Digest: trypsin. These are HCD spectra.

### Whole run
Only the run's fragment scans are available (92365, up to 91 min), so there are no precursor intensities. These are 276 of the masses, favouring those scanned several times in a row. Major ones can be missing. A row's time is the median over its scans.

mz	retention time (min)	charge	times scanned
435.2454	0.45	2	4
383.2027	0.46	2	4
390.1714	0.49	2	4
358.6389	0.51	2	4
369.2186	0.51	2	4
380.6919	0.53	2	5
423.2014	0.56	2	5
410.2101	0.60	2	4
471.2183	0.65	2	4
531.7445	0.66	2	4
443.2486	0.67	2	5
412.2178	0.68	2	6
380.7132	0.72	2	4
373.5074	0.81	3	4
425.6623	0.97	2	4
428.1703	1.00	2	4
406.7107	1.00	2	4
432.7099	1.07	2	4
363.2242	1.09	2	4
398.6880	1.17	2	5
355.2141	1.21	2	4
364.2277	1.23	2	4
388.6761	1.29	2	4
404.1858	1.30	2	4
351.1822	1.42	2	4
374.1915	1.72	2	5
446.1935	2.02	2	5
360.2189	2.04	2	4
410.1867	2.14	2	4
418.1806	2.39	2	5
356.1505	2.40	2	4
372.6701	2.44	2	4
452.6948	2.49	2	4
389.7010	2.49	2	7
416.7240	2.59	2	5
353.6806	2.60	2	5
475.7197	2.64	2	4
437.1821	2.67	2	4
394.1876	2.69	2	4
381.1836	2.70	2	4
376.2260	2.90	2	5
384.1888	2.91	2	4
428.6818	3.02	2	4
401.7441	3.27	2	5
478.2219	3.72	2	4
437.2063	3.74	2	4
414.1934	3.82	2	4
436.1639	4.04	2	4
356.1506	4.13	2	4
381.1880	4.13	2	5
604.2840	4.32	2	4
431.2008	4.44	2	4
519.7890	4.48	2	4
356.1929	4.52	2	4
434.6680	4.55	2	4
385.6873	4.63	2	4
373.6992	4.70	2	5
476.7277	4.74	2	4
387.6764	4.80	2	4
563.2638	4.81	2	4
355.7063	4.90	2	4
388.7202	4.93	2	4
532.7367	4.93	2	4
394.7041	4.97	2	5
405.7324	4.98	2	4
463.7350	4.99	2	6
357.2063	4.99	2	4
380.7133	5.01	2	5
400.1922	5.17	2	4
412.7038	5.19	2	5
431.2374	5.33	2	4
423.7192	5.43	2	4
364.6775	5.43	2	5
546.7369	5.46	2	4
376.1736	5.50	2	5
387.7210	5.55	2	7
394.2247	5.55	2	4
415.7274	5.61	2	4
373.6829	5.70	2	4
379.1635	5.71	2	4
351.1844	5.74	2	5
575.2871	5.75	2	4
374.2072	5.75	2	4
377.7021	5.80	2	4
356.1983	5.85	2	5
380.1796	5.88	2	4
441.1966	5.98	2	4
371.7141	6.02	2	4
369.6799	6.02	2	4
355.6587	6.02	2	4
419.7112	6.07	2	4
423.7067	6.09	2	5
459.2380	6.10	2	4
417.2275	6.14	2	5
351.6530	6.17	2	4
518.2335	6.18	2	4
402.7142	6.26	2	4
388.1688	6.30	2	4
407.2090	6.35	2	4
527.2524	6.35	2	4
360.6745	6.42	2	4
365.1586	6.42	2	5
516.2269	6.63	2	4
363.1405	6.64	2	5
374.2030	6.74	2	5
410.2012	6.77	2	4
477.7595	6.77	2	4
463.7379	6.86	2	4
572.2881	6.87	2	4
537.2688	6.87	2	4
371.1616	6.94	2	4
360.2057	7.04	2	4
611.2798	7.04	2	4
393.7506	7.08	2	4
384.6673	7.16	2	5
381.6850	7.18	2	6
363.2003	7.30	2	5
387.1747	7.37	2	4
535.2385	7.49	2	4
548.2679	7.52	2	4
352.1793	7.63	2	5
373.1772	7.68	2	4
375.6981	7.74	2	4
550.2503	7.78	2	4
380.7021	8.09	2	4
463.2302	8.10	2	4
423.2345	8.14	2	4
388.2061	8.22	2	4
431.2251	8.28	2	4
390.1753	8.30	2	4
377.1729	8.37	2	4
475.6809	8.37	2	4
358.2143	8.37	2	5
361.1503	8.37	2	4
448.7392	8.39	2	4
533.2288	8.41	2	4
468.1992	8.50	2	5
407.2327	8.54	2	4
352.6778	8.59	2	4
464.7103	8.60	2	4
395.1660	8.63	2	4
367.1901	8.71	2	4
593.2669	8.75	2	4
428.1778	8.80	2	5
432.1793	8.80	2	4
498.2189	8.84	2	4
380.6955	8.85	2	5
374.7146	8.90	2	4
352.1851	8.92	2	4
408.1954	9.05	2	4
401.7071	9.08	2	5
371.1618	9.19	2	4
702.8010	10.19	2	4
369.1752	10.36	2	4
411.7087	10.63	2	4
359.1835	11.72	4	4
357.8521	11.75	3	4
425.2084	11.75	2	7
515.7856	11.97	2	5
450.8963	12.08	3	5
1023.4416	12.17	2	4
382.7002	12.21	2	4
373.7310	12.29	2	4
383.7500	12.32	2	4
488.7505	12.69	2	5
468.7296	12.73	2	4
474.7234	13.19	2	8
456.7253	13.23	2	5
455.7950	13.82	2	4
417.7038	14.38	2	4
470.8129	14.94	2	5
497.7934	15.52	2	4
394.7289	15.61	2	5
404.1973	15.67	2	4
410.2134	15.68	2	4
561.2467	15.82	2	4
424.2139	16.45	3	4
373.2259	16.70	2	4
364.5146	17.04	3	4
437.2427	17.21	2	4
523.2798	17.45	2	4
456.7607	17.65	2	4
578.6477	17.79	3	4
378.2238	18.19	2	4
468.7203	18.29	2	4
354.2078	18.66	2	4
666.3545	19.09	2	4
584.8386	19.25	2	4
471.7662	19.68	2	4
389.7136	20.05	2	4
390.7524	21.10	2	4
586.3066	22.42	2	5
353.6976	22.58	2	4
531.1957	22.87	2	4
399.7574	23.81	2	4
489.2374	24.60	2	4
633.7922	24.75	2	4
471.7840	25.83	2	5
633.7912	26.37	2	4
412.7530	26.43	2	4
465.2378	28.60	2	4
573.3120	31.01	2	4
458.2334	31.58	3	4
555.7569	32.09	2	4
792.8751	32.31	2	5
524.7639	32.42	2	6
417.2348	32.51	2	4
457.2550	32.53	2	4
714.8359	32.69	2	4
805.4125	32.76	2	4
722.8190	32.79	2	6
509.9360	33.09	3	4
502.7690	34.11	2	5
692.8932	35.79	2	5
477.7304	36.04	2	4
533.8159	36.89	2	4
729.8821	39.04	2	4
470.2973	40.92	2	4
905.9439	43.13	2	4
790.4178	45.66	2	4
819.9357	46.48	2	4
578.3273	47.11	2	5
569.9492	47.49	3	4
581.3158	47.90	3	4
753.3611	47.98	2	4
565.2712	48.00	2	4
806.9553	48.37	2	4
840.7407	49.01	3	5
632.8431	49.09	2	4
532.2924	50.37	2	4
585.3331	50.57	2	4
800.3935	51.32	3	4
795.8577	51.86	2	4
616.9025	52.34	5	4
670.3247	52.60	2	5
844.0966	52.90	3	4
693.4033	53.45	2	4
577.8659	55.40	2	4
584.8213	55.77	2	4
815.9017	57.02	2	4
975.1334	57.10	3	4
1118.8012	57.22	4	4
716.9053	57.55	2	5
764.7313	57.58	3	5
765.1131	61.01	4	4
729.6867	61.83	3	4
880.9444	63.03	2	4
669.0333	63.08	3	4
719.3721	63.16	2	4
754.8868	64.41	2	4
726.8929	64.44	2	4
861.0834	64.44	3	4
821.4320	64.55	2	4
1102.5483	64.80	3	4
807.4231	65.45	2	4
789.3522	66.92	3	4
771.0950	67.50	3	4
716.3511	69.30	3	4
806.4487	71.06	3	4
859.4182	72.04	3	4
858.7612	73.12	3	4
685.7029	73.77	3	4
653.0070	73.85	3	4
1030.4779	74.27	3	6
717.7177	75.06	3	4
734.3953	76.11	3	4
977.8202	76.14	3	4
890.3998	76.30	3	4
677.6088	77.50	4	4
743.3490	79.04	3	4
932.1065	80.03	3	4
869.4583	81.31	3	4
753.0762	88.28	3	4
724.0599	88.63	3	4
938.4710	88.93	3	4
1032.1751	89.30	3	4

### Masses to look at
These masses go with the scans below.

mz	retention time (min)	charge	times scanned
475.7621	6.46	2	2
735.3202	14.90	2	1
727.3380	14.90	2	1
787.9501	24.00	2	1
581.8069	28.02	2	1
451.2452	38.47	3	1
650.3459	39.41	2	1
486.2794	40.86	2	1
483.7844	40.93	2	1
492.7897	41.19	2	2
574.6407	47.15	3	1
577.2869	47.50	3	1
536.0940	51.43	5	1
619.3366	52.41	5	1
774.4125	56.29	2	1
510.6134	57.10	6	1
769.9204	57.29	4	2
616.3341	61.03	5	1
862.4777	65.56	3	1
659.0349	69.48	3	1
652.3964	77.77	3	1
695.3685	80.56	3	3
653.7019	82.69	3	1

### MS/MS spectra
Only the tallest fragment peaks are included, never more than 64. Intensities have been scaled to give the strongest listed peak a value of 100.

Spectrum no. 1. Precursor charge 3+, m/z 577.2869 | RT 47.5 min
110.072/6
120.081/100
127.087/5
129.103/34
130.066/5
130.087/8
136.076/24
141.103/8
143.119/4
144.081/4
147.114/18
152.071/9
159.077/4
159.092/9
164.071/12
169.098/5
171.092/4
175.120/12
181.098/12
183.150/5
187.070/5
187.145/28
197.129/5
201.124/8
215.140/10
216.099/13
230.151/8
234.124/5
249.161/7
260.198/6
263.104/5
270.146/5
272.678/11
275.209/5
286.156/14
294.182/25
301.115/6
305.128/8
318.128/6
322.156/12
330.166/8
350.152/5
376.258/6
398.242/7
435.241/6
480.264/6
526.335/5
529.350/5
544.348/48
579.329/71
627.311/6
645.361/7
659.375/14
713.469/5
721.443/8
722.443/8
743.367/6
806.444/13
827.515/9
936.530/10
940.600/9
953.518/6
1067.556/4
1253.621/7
Top candidate: FPGTFDEYKEELVR
Conf.: fairly confident, 90%
Next best: none found
Peak assignments: {"175.120": "y1", "645.361": "y5", "936.530": "y7", "743.367": "y12++", "120.081": "F immonium", "136.076": "Y immonium"}

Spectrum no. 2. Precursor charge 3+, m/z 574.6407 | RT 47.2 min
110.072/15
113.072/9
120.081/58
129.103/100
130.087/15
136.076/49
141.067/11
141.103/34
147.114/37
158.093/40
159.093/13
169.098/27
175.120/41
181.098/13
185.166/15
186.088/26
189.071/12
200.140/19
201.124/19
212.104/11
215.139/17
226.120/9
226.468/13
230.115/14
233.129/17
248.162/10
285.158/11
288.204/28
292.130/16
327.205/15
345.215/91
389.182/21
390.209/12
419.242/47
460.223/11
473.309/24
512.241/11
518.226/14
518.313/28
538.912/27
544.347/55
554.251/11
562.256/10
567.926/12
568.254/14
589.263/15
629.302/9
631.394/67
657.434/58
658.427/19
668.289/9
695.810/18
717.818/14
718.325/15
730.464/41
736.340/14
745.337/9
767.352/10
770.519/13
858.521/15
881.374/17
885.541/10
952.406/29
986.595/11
Top candidate: APYQEFTDILAKPTK
Conf.: confident, 99%
Next best: none found
Peak assignments: {"147.114": "y1", "248.162": "y2", "345.215": "y3", "473.309": "y4", "544.347": "y5", "657.434": "y6", "770.519": "y7", "885.541": "y8", "986.595": "y9", "169.098": "b2", "460.223": "b4", "589.263": "b5", "736.340": "b6", "952.406": "b8", "129.103": "y1-H2O", "130.087": "y1-NH3", "327.205": "y3-H2O", "718.325": "b6-H2O", "141.103": "a2", "389.182": "PYQ internal", "518.226": "PYQE internal", "120.081": "F immonium", "136.076": "Y immonium"}

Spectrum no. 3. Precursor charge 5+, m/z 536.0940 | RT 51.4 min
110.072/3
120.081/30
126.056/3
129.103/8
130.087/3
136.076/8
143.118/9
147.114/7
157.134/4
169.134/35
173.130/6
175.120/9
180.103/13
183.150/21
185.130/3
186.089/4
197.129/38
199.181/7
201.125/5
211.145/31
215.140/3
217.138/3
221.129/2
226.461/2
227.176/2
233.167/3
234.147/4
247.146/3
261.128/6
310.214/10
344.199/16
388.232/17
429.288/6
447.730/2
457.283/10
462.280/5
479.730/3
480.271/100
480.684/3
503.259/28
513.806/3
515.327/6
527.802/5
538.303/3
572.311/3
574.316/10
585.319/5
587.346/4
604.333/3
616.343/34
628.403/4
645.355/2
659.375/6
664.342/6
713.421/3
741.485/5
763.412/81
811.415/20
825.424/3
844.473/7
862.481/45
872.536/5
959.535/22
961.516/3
Top candidate: REWLKPIMFSAGIGQIDHLHLSK
Conf.: tentative, 45%
Next best: REWLKPIMFSAGIGQIDHLHISK (tentative, 45%)
Peak assignments, assuming the first: {"147.114": "y1", "234.147": "y2", "574.316": "y10++", "659.375": "y12++", "585.319": "b4", "713.421": "b5", "462.280": "b7++", "527.802": "b8++", "572.311": "b15+++", "129.103": "y1-H2O", "130.087": "y1-NH3", "110.072": "H immonium", "120.081": "F immonium"}

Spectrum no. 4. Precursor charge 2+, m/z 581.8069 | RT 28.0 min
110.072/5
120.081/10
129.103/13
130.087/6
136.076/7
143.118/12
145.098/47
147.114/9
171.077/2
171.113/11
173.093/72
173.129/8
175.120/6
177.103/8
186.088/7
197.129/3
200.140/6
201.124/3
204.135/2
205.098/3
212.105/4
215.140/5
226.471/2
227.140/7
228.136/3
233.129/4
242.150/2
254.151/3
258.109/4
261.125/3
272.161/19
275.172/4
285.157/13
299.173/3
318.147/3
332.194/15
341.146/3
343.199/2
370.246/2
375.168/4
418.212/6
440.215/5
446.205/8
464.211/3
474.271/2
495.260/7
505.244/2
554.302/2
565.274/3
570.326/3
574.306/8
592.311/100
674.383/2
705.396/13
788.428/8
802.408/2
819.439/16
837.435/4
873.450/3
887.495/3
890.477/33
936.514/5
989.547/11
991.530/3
Top candidate: TAVADIPYGGAK
Conf.: confident, 99%
Next best: none found
Peak assignments: {"147.114": "y1", "275.172": "y3", "332.194": "y4", "495.260": "y5", "592.311": "y6", "705.396": "y7", "173.093": "b2", "272.161": "b3", "343.199": "b4", "129.103": "y1-H2O", "130.087": "y1-NH3", "200.140": "y2-H2O", "201.124": "y2-NH3", "802.408": "y8-H2O", "873.450": "y9-H2O", "254.151": "b3-H2O", "440.215": "b5-H2O", "145.098": "a2", "143.118": "AV-CO internal", "171.113": "AV internal", "186.088": "GGA internal", "233.129": "PY-CO internal", "242.150": "AVA internal", "261.125": "PY internal", "318.147": "PYG internal", "375.168": "PYGG internal", "446.205": "PYGGA internal", "136.076": "Y immonium"}

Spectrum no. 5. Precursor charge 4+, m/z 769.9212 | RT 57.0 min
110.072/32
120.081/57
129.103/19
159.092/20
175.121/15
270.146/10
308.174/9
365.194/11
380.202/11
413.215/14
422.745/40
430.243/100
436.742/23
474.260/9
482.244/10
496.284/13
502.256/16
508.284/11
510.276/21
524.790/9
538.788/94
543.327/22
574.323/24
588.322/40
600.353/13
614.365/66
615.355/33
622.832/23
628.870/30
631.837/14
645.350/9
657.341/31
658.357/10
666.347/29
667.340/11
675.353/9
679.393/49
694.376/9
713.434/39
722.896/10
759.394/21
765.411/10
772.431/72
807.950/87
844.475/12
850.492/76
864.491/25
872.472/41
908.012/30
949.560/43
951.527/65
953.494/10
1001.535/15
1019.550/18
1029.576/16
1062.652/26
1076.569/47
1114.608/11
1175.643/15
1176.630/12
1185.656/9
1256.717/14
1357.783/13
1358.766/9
Top candidate: LNHHLSGLFGVSSLAWTGHLVHVAIPASR
Conf.: confident, 99%
Next best: none found
Peak assignments: {"175.121": "y1", "430.243": "y4", "543.327": "y5", "614.365": "y6", "713.434": "y7", "850.492": "y8", "949.560": "y9", "1062.652": "y10", "600.353": "y11++", "1256.717": "y12", "628.870": "y12++", "1357.783": "y13", "679.393": "y13++", "772.431": "y14++", "807.950": "y15++", "864.491": "y16++", "908.012": "y17++", "951.527": "y18++", "1029.576": "y20++", "365.194": "b3", "502.256": "b4", "308.174": "b5++", "759.394": "b7", "380.202": "b7++", "872.472": "b8", "436.742": "b8++", "1019.550": "b9", "510.276": "b9++", "1076.569": "b10", "538.788": "b10++", "1175.643": "b11", "588.322": "b11++", "631.837": "b12++", "675.353": "b13++", "413.215": "y4-NH3", "1001.535": "b9-H2O", "622.832": "b12-H2O++", "666.347": "b13-H2O++", "722.896": "b14-H2O++", "474.260": "a4", "765.411": "precursor-H2O++++", "110.072": "H immonium", "120.081": "F immonium", "159.092": "W immonium"}

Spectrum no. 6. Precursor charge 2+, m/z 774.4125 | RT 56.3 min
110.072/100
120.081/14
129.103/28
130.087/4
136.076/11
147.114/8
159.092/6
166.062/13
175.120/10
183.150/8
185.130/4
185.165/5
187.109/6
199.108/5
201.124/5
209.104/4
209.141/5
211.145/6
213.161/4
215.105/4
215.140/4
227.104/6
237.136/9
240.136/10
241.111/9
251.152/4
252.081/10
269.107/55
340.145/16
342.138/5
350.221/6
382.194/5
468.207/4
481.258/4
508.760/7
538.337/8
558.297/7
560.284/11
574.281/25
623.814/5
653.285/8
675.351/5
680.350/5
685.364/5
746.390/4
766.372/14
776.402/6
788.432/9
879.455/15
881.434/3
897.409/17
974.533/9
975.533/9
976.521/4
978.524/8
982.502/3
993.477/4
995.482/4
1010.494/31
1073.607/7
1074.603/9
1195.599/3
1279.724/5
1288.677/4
Top candidate: MHAQNAIMLHVLGL
Conf.: confident, 99%
Next best: none found
Peak assignments: {"538.337": "y5", "1279.724": "y12", "269.107": "b2", "340.145": "b3", "468.207": "b4", "653.285": "b6", "766.372": "b7", "897.409": "b8", "1010.494": "b9", "574.281": "b10++", "623.814": "b11++", "993.477": "b9-NH3", "241.111": "a2", "982.502": "a9", "185.130": "AI internal", "185.165": "VL-CO internal", "209.104": "HA internal", "209.141": "HV-CO internal", "213.161": "VL internal", "237.136": "HV internal", "251.152": "LH internal", "350.221": "LHV internal", "382.194": "MLH internal", "481.258": "MLHV internal", "110.072": "H immonium"}

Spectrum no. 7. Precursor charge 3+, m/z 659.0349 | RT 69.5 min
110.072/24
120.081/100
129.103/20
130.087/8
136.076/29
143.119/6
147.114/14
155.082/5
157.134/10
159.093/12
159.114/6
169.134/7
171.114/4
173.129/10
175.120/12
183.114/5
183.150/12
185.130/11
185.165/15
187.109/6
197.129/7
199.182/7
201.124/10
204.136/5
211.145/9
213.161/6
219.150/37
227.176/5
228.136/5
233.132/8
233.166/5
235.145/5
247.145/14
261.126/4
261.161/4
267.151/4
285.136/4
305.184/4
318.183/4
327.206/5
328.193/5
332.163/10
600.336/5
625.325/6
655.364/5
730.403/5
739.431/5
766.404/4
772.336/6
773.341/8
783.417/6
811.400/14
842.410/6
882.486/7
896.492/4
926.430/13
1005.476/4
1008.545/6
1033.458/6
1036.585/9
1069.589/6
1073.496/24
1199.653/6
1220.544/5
Top candidate: LAM(+15.99)LAFLGFIVQHNVTGK
Conf.: fairly confident, 90%
Next best: LAM(+15.99)LAFLGFLVQHNVTGK (doubtful, 10%)
Peak assignments, assuming the first: {"147.114": "y1", "204.136": "y2", "305.184": "y3", "655.364": "y6", "783.417": "y7", "882.486": "y8", "1199.653": "y11", "600.336": "y11++", "730.403": "y13++", "185.130": "b2", "332.163": "b3", "129.103": "y1-H2O", "130.087": "y1-NH3", "187.109": "y2-NH3", "157.134": "a2", "318.183": "FLG internal", "110.072": "H immonium", "120.081": "F immonium"}

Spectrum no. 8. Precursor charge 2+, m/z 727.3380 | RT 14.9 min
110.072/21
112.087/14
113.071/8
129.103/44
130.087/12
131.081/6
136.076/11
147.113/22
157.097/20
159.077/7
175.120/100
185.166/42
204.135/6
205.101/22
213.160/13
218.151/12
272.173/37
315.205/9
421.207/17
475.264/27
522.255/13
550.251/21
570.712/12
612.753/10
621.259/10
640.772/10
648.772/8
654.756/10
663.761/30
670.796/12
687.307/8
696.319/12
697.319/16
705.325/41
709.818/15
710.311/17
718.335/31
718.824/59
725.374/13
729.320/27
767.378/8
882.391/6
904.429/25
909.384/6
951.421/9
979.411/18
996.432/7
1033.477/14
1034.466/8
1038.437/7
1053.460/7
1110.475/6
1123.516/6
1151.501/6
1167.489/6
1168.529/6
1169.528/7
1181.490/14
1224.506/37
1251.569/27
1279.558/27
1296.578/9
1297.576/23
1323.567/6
Top candidate: IVGEEHYETAQR and a sodium ion in place of a proton (+21.982 Da), position not fixed by the fragments
Conf.: fairly confident, 90%
Next best: none found
Peak assignments: {"175.120": "y1", "475.264": "y4", "767.378": "y6", "904.429": "y7", "1033.477": "y8", "621.259": "y10++", "670.796": "y11++", "213.160": "b2", "421.207": "b4", "550.251": "b5", "687.307": "b6", "979.411": "b8", "1151.501": "b10", "1279.558": "b11", "612.753": "y10-NH3++", "1323.567": "y11-NH3", "185.166": "a2", "522.255": "a5", "951.421": "a8", "1251.569": "a11", "718.335": "precursor-H2O++", "718.824": "precursor-NH3++", "129.103": "VG-CO internal", "157.097": "VG internal", "110.072": "H immonium", "112.087": "R-NH3 immonium", "136.076": "Y immonium"}

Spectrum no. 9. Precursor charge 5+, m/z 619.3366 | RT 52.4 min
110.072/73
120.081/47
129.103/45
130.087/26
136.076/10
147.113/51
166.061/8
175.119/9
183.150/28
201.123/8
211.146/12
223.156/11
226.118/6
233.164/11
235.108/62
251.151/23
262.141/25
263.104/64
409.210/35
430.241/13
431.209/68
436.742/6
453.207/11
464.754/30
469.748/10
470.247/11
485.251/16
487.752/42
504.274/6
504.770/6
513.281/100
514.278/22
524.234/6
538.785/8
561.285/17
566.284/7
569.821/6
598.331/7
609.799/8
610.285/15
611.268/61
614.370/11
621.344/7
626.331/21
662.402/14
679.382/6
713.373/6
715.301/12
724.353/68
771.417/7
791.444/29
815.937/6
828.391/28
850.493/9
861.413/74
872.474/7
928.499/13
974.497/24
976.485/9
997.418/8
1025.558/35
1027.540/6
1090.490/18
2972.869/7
Top candidate: LNHHLSGLFGVSSLAW(+15.99)TGHLVHVAIPASR
Conf.: doubtful, 35%
Next best: other (leaning, 65%)
Peak assignments: {"175.119": "y1", "430.241": "y4", "614.370": "y6", "850.493": "y8", "679.382": "y13++", "815.937": "y15++", "872.474": "b8", "436.742": "b8++", "538.785": "b10++", "771.417": "y14-H2O++", "110.072": "H immonium", "120.081": "F immonium"}

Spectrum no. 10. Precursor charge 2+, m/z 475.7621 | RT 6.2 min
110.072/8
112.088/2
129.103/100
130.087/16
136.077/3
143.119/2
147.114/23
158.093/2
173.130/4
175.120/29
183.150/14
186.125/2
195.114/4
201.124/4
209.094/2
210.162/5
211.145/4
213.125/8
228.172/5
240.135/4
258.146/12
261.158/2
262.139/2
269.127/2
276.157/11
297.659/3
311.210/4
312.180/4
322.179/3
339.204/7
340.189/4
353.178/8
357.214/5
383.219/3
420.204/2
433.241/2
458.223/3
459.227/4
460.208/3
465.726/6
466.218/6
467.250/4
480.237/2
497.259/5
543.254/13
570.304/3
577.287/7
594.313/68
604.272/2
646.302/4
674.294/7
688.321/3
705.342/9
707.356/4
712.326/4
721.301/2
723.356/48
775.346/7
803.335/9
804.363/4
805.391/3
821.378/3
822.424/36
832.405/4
Top candidate: KVEPNAHR
Conf.: confident, 99%
Next best: none found
Peak assignments: {"175.120": "y1", "312.180": "y2", "383.219": "y3", "497.259": "y4", "594.313": "y5", "297.659": "y5++", "723.356": "y6", "822.424": "y7", "228.172": "b2", "357.214": "b3", "158.093": "y1-NH3", "480.237": "y4-NH3", "577.287": "y5-NH3", "705.342": "y6-H2O", "353.178": "y6-H2O++", "805.391": "y7-NH3", "210.162": "b2-H2O", "211.145": "b2-NH3", "339.204": "b3-H2O", "340.189": "b3-NH3", "467.250": "precursor-NH3++", "420.204": "PNAH internal", "110.072": "H immonium", "112.088": "R-NH3 immonium"}

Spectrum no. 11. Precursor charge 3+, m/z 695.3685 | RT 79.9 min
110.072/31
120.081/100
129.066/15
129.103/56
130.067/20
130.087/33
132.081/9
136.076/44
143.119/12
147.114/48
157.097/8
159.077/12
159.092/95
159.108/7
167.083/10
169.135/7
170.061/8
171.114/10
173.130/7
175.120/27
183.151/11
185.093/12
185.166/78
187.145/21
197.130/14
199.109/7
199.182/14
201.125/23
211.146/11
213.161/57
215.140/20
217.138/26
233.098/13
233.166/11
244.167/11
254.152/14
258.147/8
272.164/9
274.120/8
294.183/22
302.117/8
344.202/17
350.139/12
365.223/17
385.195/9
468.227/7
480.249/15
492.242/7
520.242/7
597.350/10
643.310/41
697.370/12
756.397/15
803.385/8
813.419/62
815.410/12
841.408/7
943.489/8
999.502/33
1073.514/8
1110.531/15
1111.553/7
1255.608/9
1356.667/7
Top candidate: IVMIGTLTGAQWGIYDAFK
Conf.: confident, 99%
Next best: none found
Peak assignments: {"147.114": "y1", "294.183": "y2", "365.223": "y3", "480.249": "y4", "643.310": "y5", "756.397": "y6", "813.419": "y7", "999.502": "y8", "1255.608": "y11", "1356.667": "y12", "213.161": "b2", "344.202": "b3", "129.103": "y1-H2O", "130.087": "y1-NH3", "1110.531": "y9-NH3", "597.350": "b6-H2O", "185.166": "a2", "129.066": "GA internal", "143.119": "IG-CO internal", "159.077": "GT internal", "171.114": "IG internal", "187.145": "TL-CO internal", "197.130": "TL-H2O internal", "215.140": "TL internal", "254.152": "IGT-H2O internal", "272.164": "IGT internal", "350.139": "YDA internal", "120.081": "F immonium", "136.076": "Y immonium", "159.092": "W immonium"}

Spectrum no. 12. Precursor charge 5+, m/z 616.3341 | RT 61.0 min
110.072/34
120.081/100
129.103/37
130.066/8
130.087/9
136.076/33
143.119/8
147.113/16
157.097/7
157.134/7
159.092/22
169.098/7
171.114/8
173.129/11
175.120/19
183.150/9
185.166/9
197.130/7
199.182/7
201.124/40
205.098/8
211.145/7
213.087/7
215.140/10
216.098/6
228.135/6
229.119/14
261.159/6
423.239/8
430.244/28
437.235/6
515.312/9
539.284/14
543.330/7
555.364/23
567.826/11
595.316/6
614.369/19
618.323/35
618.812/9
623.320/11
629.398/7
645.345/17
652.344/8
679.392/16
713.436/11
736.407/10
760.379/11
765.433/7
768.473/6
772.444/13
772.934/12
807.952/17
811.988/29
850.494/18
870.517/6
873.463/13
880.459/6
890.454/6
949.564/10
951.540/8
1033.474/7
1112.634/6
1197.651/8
Compared with scan 5, the neutral mass is about 0.98 Da heavier. The peaks in common include that scan's y4, y5, y6, y7, y8, y9, y13++ and y15++. Moved by the same mass, divided by the ion's charge: that scan's b7 to 760.379, b8 to 873.463, b8++ to 437.235, b10++ to 539.284.
Top candidate: LN(+0.98)HHLSGLFGVSSLAWTGHLVHVAIPASR
Conf.: leaning, 80%
Next best: other (doubtful, 20%)
Peak assignments: {"175.120": "y1", "430.244": "y4", "543.330": "y5", "614.369": "y6", "713.436": "y7", "850.494": "y8", "949.564": "y9", "679.392": "y13++", "807.952": "y15++", "229.119": "b2", "760.379": "b7", "873.463": "b8", "437.235": "b8++", "539.284": "b10++", "201.124": "a2", "129.103": "GV-CO internal", "143.119": "GL-CO internal", "157.097": "GV internal", "169.098": "PA internal", "171.114": "GL internal", "183.150": "IP-CO internal", "205.098": "FG internal", "211.145": "IP internal", "261.159": "LF internal", "110.072": "H immonium", "120.081": "F immonium", "159.092": "W immonium"}

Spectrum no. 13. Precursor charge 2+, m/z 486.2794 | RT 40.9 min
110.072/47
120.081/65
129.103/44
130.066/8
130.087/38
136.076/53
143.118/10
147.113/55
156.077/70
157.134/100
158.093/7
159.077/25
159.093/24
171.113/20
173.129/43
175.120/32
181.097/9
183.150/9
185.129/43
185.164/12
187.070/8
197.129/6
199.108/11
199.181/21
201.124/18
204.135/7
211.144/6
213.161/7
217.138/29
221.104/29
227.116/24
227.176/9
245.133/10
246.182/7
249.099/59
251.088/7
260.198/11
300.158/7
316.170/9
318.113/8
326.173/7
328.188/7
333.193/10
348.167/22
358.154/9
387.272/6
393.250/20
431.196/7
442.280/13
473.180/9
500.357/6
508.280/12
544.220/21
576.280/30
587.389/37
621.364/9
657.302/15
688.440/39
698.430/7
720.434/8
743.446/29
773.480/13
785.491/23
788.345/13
Top candidate: DAPTSLLVR
Conf.: fairly confident, 90%
Next best: none found
Peak assignments: {"175.120": "y1", "387.272": "y3", "500.357": "y4", "587.389": "y5", "688.440": "y6", "785.491": "y7", "393.250": "y7++", "187.070": "b2", "158.093": "y1-NH3", "159.077": "a2"}

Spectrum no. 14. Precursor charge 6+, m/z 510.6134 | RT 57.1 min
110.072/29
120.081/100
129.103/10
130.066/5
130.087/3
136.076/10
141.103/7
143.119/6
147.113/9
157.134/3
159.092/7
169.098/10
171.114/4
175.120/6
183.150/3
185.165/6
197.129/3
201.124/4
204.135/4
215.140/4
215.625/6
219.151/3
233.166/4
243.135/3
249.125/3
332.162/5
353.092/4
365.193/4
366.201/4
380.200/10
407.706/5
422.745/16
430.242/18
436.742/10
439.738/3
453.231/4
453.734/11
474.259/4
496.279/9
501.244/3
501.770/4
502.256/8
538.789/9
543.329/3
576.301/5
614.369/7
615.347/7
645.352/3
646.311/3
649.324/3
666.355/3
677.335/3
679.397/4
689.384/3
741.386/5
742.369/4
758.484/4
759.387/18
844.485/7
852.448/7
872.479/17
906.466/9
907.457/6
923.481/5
Top candidate: LNHHLSGLFGVS(-18.01)SLAWTGHLVHVAIPASR
Conf.: doubtful, 20%
Next best: LNHHLSGLFGVSS(-18.01)LAWTGHLVHVAIPASR (doubtful, 20%); other (tentative, 60%)
Peak assignments, assuming the first: {"175.120": "y1", "430.242": "y4", "215.625": "y4++", "543.329": "y5", "614.369": "y6", "679.397": "y13++", "365.193": "b3", "502.256": "b4", "615.347": "b5", "759.387": "b7", "380.200": "b7++", "872.479": "b8", "436.742": "b8++", "538.789": "b10++", "666.355": "b13++", "741.386": "b7-H2O", "742.369": "b7-NH3", "501.770": "b9-NH3++", "474.259": "a4", "844.485": "a8", "141.103": "VS(-18.01)-CO internal", "143.119": "GL-CO internal", "169.098": "VS(-18.01) internal", "171.114": "GL internal", "201.124": "LS internal", "110.072": "H immonium", "120.081": "F immonium", "159.092": "W immonium"}

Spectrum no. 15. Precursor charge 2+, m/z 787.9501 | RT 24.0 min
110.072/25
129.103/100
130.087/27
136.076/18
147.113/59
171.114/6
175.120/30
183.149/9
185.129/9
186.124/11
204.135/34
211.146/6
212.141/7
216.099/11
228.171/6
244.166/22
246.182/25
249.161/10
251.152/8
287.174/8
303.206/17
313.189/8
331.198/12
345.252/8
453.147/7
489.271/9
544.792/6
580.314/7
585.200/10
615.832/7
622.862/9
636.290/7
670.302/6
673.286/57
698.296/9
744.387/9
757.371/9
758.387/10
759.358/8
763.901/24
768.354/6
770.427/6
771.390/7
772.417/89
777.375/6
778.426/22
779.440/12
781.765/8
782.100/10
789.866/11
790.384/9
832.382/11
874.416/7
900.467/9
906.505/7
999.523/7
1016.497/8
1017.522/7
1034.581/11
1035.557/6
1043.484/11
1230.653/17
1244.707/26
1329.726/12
Top candidate: KTTPIQQQYAAVVK
Conf.: confident, 99%
Next best: none found
Peak assignments: {"147.113": "y1", "246.182": "y2", "345.252": "y3", "906.505": "y8", "1034.581": "y9", "1244.707": "y11", "622.862": "y11++", "331.198": "b3", "544.792": "b9++", "580.314": "b10++", "1230.653": "b11", "615.832": "b11++", "1329.726": "b12", "129.103": "y1-H2O", "130.087": "y1-NH3", "228.171": "y2-H2O", "212.141": "b2-H2O", "313.189": "b3-H2O", "303.206": "a3", "779.440": "precursor-NH3++", "758.387": "PIQQQY internal", "136.076": "Y immonium"}

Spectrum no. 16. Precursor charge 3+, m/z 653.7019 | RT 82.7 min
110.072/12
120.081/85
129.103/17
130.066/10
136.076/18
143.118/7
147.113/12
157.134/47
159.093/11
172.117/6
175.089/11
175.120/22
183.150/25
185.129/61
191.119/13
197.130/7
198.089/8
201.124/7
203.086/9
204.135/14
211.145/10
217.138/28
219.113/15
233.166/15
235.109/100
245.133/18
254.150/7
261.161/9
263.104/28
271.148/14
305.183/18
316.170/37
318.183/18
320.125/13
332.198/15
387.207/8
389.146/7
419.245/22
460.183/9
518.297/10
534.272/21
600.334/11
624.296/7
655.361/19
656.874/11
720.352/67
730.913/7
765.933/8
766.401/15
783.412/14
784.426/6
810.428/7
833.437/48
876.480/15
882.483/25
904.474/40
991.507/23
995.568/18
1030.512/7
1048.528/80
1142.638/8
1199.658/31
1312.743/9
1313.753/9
Relative to scan 7, the neutral mass is about 16.00 Da lighter. Shared peaks include scan 7's y1, y2, y3, y6, y7, y8, y11 and y11++. Moved by the same mass: scan 7's b3 to 316.170.
Top candidate: LAMLAFLGFIVQHNVTGK
Conf.: fairly confident, 90%
Next best: LAMLAFLGFLVQHNVTGK (doubtful, 10%)
Peak assignments, assuming the first: {"147.113": "y1", "204.135": "y2", "305.183": "y3", "518.297": "y5", "655.361": "y6", "783.412": "y7", "882.483": "y8", "995.568": "y9", "1142.638": "y10", "1199.658": "y11", "600.334": "y11++", "1312.743": "y12", "656.874": "y12++", "765.933": "y14++", "185.129": "b2", "316.170": "b3", "129.103": "y1-H2O", "157.134": "a2", "318.183": "FLG internal", "332.198": "LAF internal", "387.207": "AMLA internal", "110.072": "H immonium", "120.081": "F immonium", "1313.753": "y12 isotope"}

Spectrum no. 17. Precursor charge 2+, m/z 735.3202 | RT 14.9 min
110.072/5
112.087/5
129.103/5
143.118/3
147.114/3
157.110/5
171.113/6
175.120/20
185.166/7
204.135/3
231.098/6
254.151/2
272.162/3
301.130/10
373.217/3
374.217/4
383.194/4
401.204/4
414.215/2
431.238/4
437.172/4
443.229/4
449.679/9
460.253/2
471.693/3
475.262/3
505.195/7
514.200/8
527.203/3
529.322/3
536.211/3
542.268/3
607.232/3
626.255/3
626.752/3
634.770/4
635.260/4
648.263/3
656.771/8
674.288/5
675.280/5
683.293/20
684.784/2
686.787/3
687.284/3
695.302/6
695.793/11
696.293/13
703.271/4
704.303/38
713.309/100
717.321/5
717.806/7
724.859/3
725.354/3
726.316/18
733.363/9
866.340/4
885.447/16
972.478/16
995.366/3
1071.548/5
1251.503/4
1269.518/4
Top candidate: IVGEEHYETAQR with a calcium ion in place of two protons (+37.947 Da) (unlocalised)
Conf.: tentative, 40%
Next best: other (tentative, 60%)
Peak assignments: {"175.120": "y1", "374.217": "y3", "475.262": "y4", "437.172": "b4", "703.271": "b6", "866.340": "b7", "995.366": "b8", "648.263": "b11++", "157.110": "y1-H2O", "185.166": "a2", "675.280": "a6", "726.316": "precursor-H2O++", "110.072": "H immonium", "112.087": "R-NH3 immonium"}

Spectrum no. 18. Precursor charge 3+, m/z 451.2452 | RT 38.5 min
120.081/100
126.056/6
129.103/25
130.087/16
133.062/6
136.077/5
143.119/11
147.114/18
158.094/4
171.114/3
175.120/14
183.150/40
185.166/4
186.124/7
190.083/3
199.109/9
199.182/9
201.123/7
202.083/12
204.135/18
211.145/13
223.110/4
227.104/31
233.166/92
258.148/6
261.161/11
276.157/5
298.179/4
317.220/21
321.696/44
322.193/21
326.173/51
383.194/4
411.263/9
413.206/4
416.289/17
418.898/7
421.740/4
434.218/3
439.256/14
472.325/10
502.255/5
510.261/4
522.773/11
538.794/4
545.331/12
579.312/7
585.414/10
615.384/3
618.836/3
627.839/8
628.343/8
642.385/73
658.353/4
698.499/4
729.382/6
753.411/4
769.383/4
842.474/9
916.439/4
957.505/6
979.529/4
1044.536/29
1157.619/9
Top candidate: PPLSDLARPEEK
Conf.: confident, 99%
Next best: none found
Peak assignments: {"147.114": "y1", "276.157": "y2", "502.255": "y4", "658.353": "y5", "729.382": "y6", "842.474": "y7", "421.740": "y7++", "957.505": "y8", "1044.536": "y9", "522.773": "y9++", "1157.619": "y10", "579.312": "y10++", "627.839": "y11++", "418.898": "y11+++", "510.261": "b5", "538.794": "b10++", "129.103": "y1-H2O", "130.087": "y1-NH3", "258.148": "y2-H2O", "618.836": "y11-H2O++", "628.343": "y11++ isotope"}

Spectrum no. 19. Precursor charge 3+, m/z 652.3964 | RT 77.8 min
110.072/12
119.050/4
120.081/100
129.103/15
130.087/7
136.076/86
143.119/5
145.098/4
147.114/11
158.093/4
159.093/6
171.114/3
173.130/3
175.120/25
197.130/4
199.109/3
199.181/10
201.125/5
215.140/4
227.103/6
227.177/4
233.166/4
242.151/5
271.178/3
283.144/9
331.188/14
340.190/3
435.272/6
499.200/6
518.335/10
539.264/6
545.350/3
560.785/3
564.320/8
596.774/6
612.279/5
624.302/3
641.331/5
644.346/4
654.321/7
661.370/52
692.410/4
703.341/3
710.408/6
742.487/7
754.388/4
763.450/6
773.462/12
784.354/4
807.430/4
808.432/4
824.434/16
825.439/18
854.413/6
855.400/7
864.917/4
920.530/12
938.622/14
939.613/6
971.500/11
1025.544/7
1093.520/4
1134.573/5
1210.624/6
Top candidate: KGVLFIDFPPVLQLQLK
Conf.: tentative, 60%
Next best: KGVLFLDFPPVLQLQLK (doubtful, 25%)
Peak assignments, assuming the first: {"147.114": "y1", "742.487": "y6", "518.335": "y9++", "545.350": "b5", "773.462": "b7", "920.530": "b8", "129.103": "y1-H2O", "130.087": "y1-NH3", "120.081": "F immonium"}

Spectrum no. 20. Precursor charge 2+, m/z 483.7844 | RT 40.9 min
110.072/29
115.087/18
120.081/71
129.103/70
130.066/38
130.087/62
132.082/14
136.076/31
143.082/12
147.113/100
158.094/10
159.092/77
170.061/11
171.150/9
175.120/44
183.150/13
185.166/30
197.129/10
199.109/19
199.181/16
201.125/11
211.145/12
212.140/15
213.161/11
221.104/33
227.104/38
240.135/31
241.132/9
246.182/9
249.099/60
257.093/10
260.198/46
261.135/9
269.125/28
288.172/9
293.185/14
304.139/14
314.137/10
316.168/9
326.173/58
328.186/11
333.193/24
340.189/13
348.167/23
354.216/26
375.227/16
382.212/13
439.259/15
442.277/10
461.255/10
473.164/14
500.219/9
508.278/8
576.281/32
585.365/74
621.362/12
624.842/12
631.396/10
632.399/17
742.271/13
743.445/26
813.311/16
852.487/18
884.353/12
Top candidate: AAS(-18.01)GLPIDLK
Conf.: fairly confident, 85%
Next best: other (doubtful, 15%)
Peak assignments: {"147.113": "y1", "260.198": "y2", "375.227": "y3", "585.365": "y5", "293.185": "y5++", "143.082": "b2", "269.125": "b4", "382.212": "b5", "129.103": "y1-H2O", "130.087": "y1-NH3", "439.259": "y9-H2O++", "461.255": "b6-H2O", "115.087": "a2", "241.132": "a4", "354.216": "a5", "240.135": "S(-18.01)GL internal", "326.173": "PID internal"}

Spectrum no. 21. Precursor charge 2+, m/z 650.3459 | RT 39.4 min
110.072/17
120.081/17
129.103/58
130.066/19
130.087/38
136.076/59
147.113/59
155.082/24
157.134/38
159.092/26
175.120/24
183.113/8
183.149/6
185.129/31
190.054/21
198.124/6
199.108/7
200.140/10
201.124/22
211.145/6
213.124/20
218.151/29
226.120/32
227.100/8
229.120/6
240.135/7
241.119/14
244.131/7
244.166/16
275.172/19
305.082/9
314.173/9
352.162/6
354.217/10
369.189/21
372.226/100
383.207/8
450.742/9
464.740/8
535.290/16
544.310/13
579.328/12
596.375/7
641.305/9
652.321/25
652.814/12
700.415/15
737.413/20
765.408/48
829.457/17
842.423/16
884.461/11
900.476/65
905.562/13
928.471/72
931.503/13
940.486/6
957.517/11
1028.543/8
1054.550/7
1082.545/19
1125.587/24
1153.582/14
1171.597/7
Top candidate: PDRPLWYPGAK
Conf.: confident, 99%
Next best: none found
Peak assignments: {"147.113": "y1", "218.151": "y2", "275.172": "y3", "372.226": "y4", "535.290": "y5", "931.503": "y8", "544.310": "y9++", "369.189": "b3", "579.328": "b5", "765.408": "b6", "383.207": "b6++", "928.471": "b7", "464.740": "b7++", "1082.545": "b9", "1153.582": "b10", "129.103": "y1-H2O", "130.087": "y1-NH3", "200.140": "y2-H2O", "201.124": "y2-NH3", "354.217": "y4-H2O", "352.162": "b3-NH3", "737.413": "a6", "900.476": "a7", "1054.550": "a9", "1125.587": "a10", "155.082": "PG internal", "183.149": "PL-CO internal", "211.145": "PL internal", "226.120": "PGA internal", "136.076": "Y immonium", "159.092": "W immonium"}

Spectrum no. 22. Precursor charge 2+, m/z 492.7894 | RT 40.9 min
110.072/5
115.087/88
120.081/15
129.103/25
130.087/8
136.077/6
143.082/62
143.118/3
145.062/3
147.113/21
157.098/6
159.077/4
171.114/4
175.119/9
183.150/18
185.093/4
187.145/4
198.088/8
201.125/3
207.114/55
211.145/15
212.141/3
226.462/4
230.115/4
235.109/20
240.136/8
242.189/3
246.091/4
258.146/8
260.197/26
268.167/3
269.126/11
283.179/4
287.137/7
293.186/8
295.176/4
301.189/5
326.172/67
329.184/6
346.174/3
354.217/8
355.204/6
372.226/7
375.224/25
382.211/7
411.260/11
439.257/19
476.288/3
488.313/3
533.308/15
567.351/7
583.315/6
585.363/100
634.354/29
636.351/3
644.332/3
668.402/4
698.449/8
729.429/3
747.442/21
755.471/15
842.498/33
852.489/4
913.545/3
Against scan 20, this peptide measures about 18.01 Da heavier. The peaks in common include scan 20's b2, y1, y2, y3, y5 and y5++. Moved by the same mass: scan 20's b4 to 287.137.
Top candidate: AASGLPIDLK
Conf.: confident, 99%
Next best: none found
Peak assignments: {"147.113": "y1", "260.197": "y2", "375.224": "y3", "488.313": "y4", "585.363": "y5", "293.186": "y5++", "698.449": "y6", "755.471": "y7", "842.498": "y8", "913.545": "y9", "143.082": "b2", "230.115": "b3", "287.137": "b4", "129.103": "y1-H2O", "130.087": "y1-NH3", "242.189": "y2-H2O", "567.351": "y5-H2O", "269.126": "b4-H2O", "382.211": "b5-H2O", "115.087": "a2", "143.118": "GL-CO internal", "145.062": "SG internal", "159.077": "AS internal", "171.114": "GL internal", "183.150": "LP-CO internal", "211.145": "LP internal", "240.136": "SGL-H2O internal", "258.146": "SGL internal", "268.167": "GLP internal", "326.172": "PID internal", "329.184": "ASGL internal", "439.257": "LPID internal"}

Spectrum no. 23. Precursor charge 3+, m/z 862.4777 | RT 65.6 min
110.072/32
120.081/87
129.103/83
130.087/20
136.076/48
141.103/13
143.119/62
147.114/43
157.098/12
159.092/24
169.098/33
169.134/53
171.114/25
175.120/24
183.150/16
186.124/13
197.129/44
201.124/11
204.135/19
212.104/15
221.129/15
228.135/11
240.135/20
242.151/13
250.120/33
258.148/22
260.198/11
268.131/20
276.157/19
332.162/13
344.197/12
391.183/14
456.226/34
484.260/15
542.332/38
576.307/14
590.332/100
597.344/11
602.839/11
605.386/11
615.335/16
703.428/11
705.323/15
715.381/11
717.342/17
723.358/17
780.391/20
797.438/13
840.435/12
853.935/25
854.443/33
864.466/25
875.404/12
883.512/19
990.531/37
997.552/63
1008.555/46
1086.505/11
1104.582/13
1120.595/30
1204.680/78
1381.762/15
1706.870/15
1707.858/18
Top candidate: KLSAAAPPFNPSTVPVFGTIPAAGFK
Conf.: fairly confident, 90%
Next best: none found
Peak assignments: {"147.114": "y1", "590.332": "y6", "1008.555": "y10", "1204.680": "y12", "602.839": "y12++", "542.332": "b6", "883.512": "b9", "997.552": "b10", "1381.762": "b14", "129.103": "y1-H2O", "130.087": "y1-NH3", "1120.595": "y23-NH3++", "240.135": "AAP internal", "344.197": "PVF internal", "456.226": "PPFN internal", "120.081": "F immonium"}

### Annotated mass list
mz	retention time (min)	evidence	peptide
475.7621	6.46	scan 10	KVEPNAHR
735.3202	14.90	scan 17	IVGEEHYETAQR + a calcium ion in place of two protons (+37.947 Da) (site open) (only a guess)
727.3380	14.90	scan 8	IVGEEHYETAQR and a sodium ion in place of a proton (+21.982 Da), position not fixed by the fragments
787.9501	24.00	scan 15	KTTPIQQQYAAVVK
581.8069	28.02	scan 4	TAVADIPYGGAK
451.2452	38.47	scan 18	PPLSDLARPEEK
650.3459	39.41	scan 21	PDRPLWYPGAK
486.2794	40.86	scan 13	DAPTSLLVR
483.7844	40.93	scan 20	AAS(-18.01)GLPIDLK
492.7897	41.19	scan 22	AASGLPIDLK
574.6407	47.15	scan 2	APYQEFTDILAKPTK
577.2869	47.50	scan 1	FPGTFDEYKEELVR
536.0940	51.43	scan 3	REWLKPIMFSAGIGQIDHLHLSK (I or L uncertain)
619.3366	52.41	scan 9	LNHHLSGLFGVSSLAW(+15.99)TGHLVHVAIPASR (only a guess)
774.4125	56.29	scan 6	MHAQNAIMLHVLGL
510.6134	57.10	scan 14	LNHHLSGLFGVS(-18.01)SLAWTGHLVHVAIPASR (only a guess)
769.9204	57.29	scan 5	LNHHLSGLFGVSSLAWTGHLVHVAIPASR
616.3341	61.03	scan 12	LN(+0.98)HHLSGLFGVSSLAWTGHLVHVAIPASR (uncertain)
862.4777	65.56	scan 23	KLSAAAPPFNPSTVPVFGTIPAAGFK
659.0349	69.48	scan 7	LAM(+15.99)LAFLGFIVQHNVTGK
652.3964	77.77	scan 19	KGVLFIDFPPVLQLQLK (I or L uncertain)
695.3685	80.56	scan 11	IVMIGTLTGAQWGIYDAFK
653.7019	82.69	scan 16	LAMLAFLGFIVQHNVTGK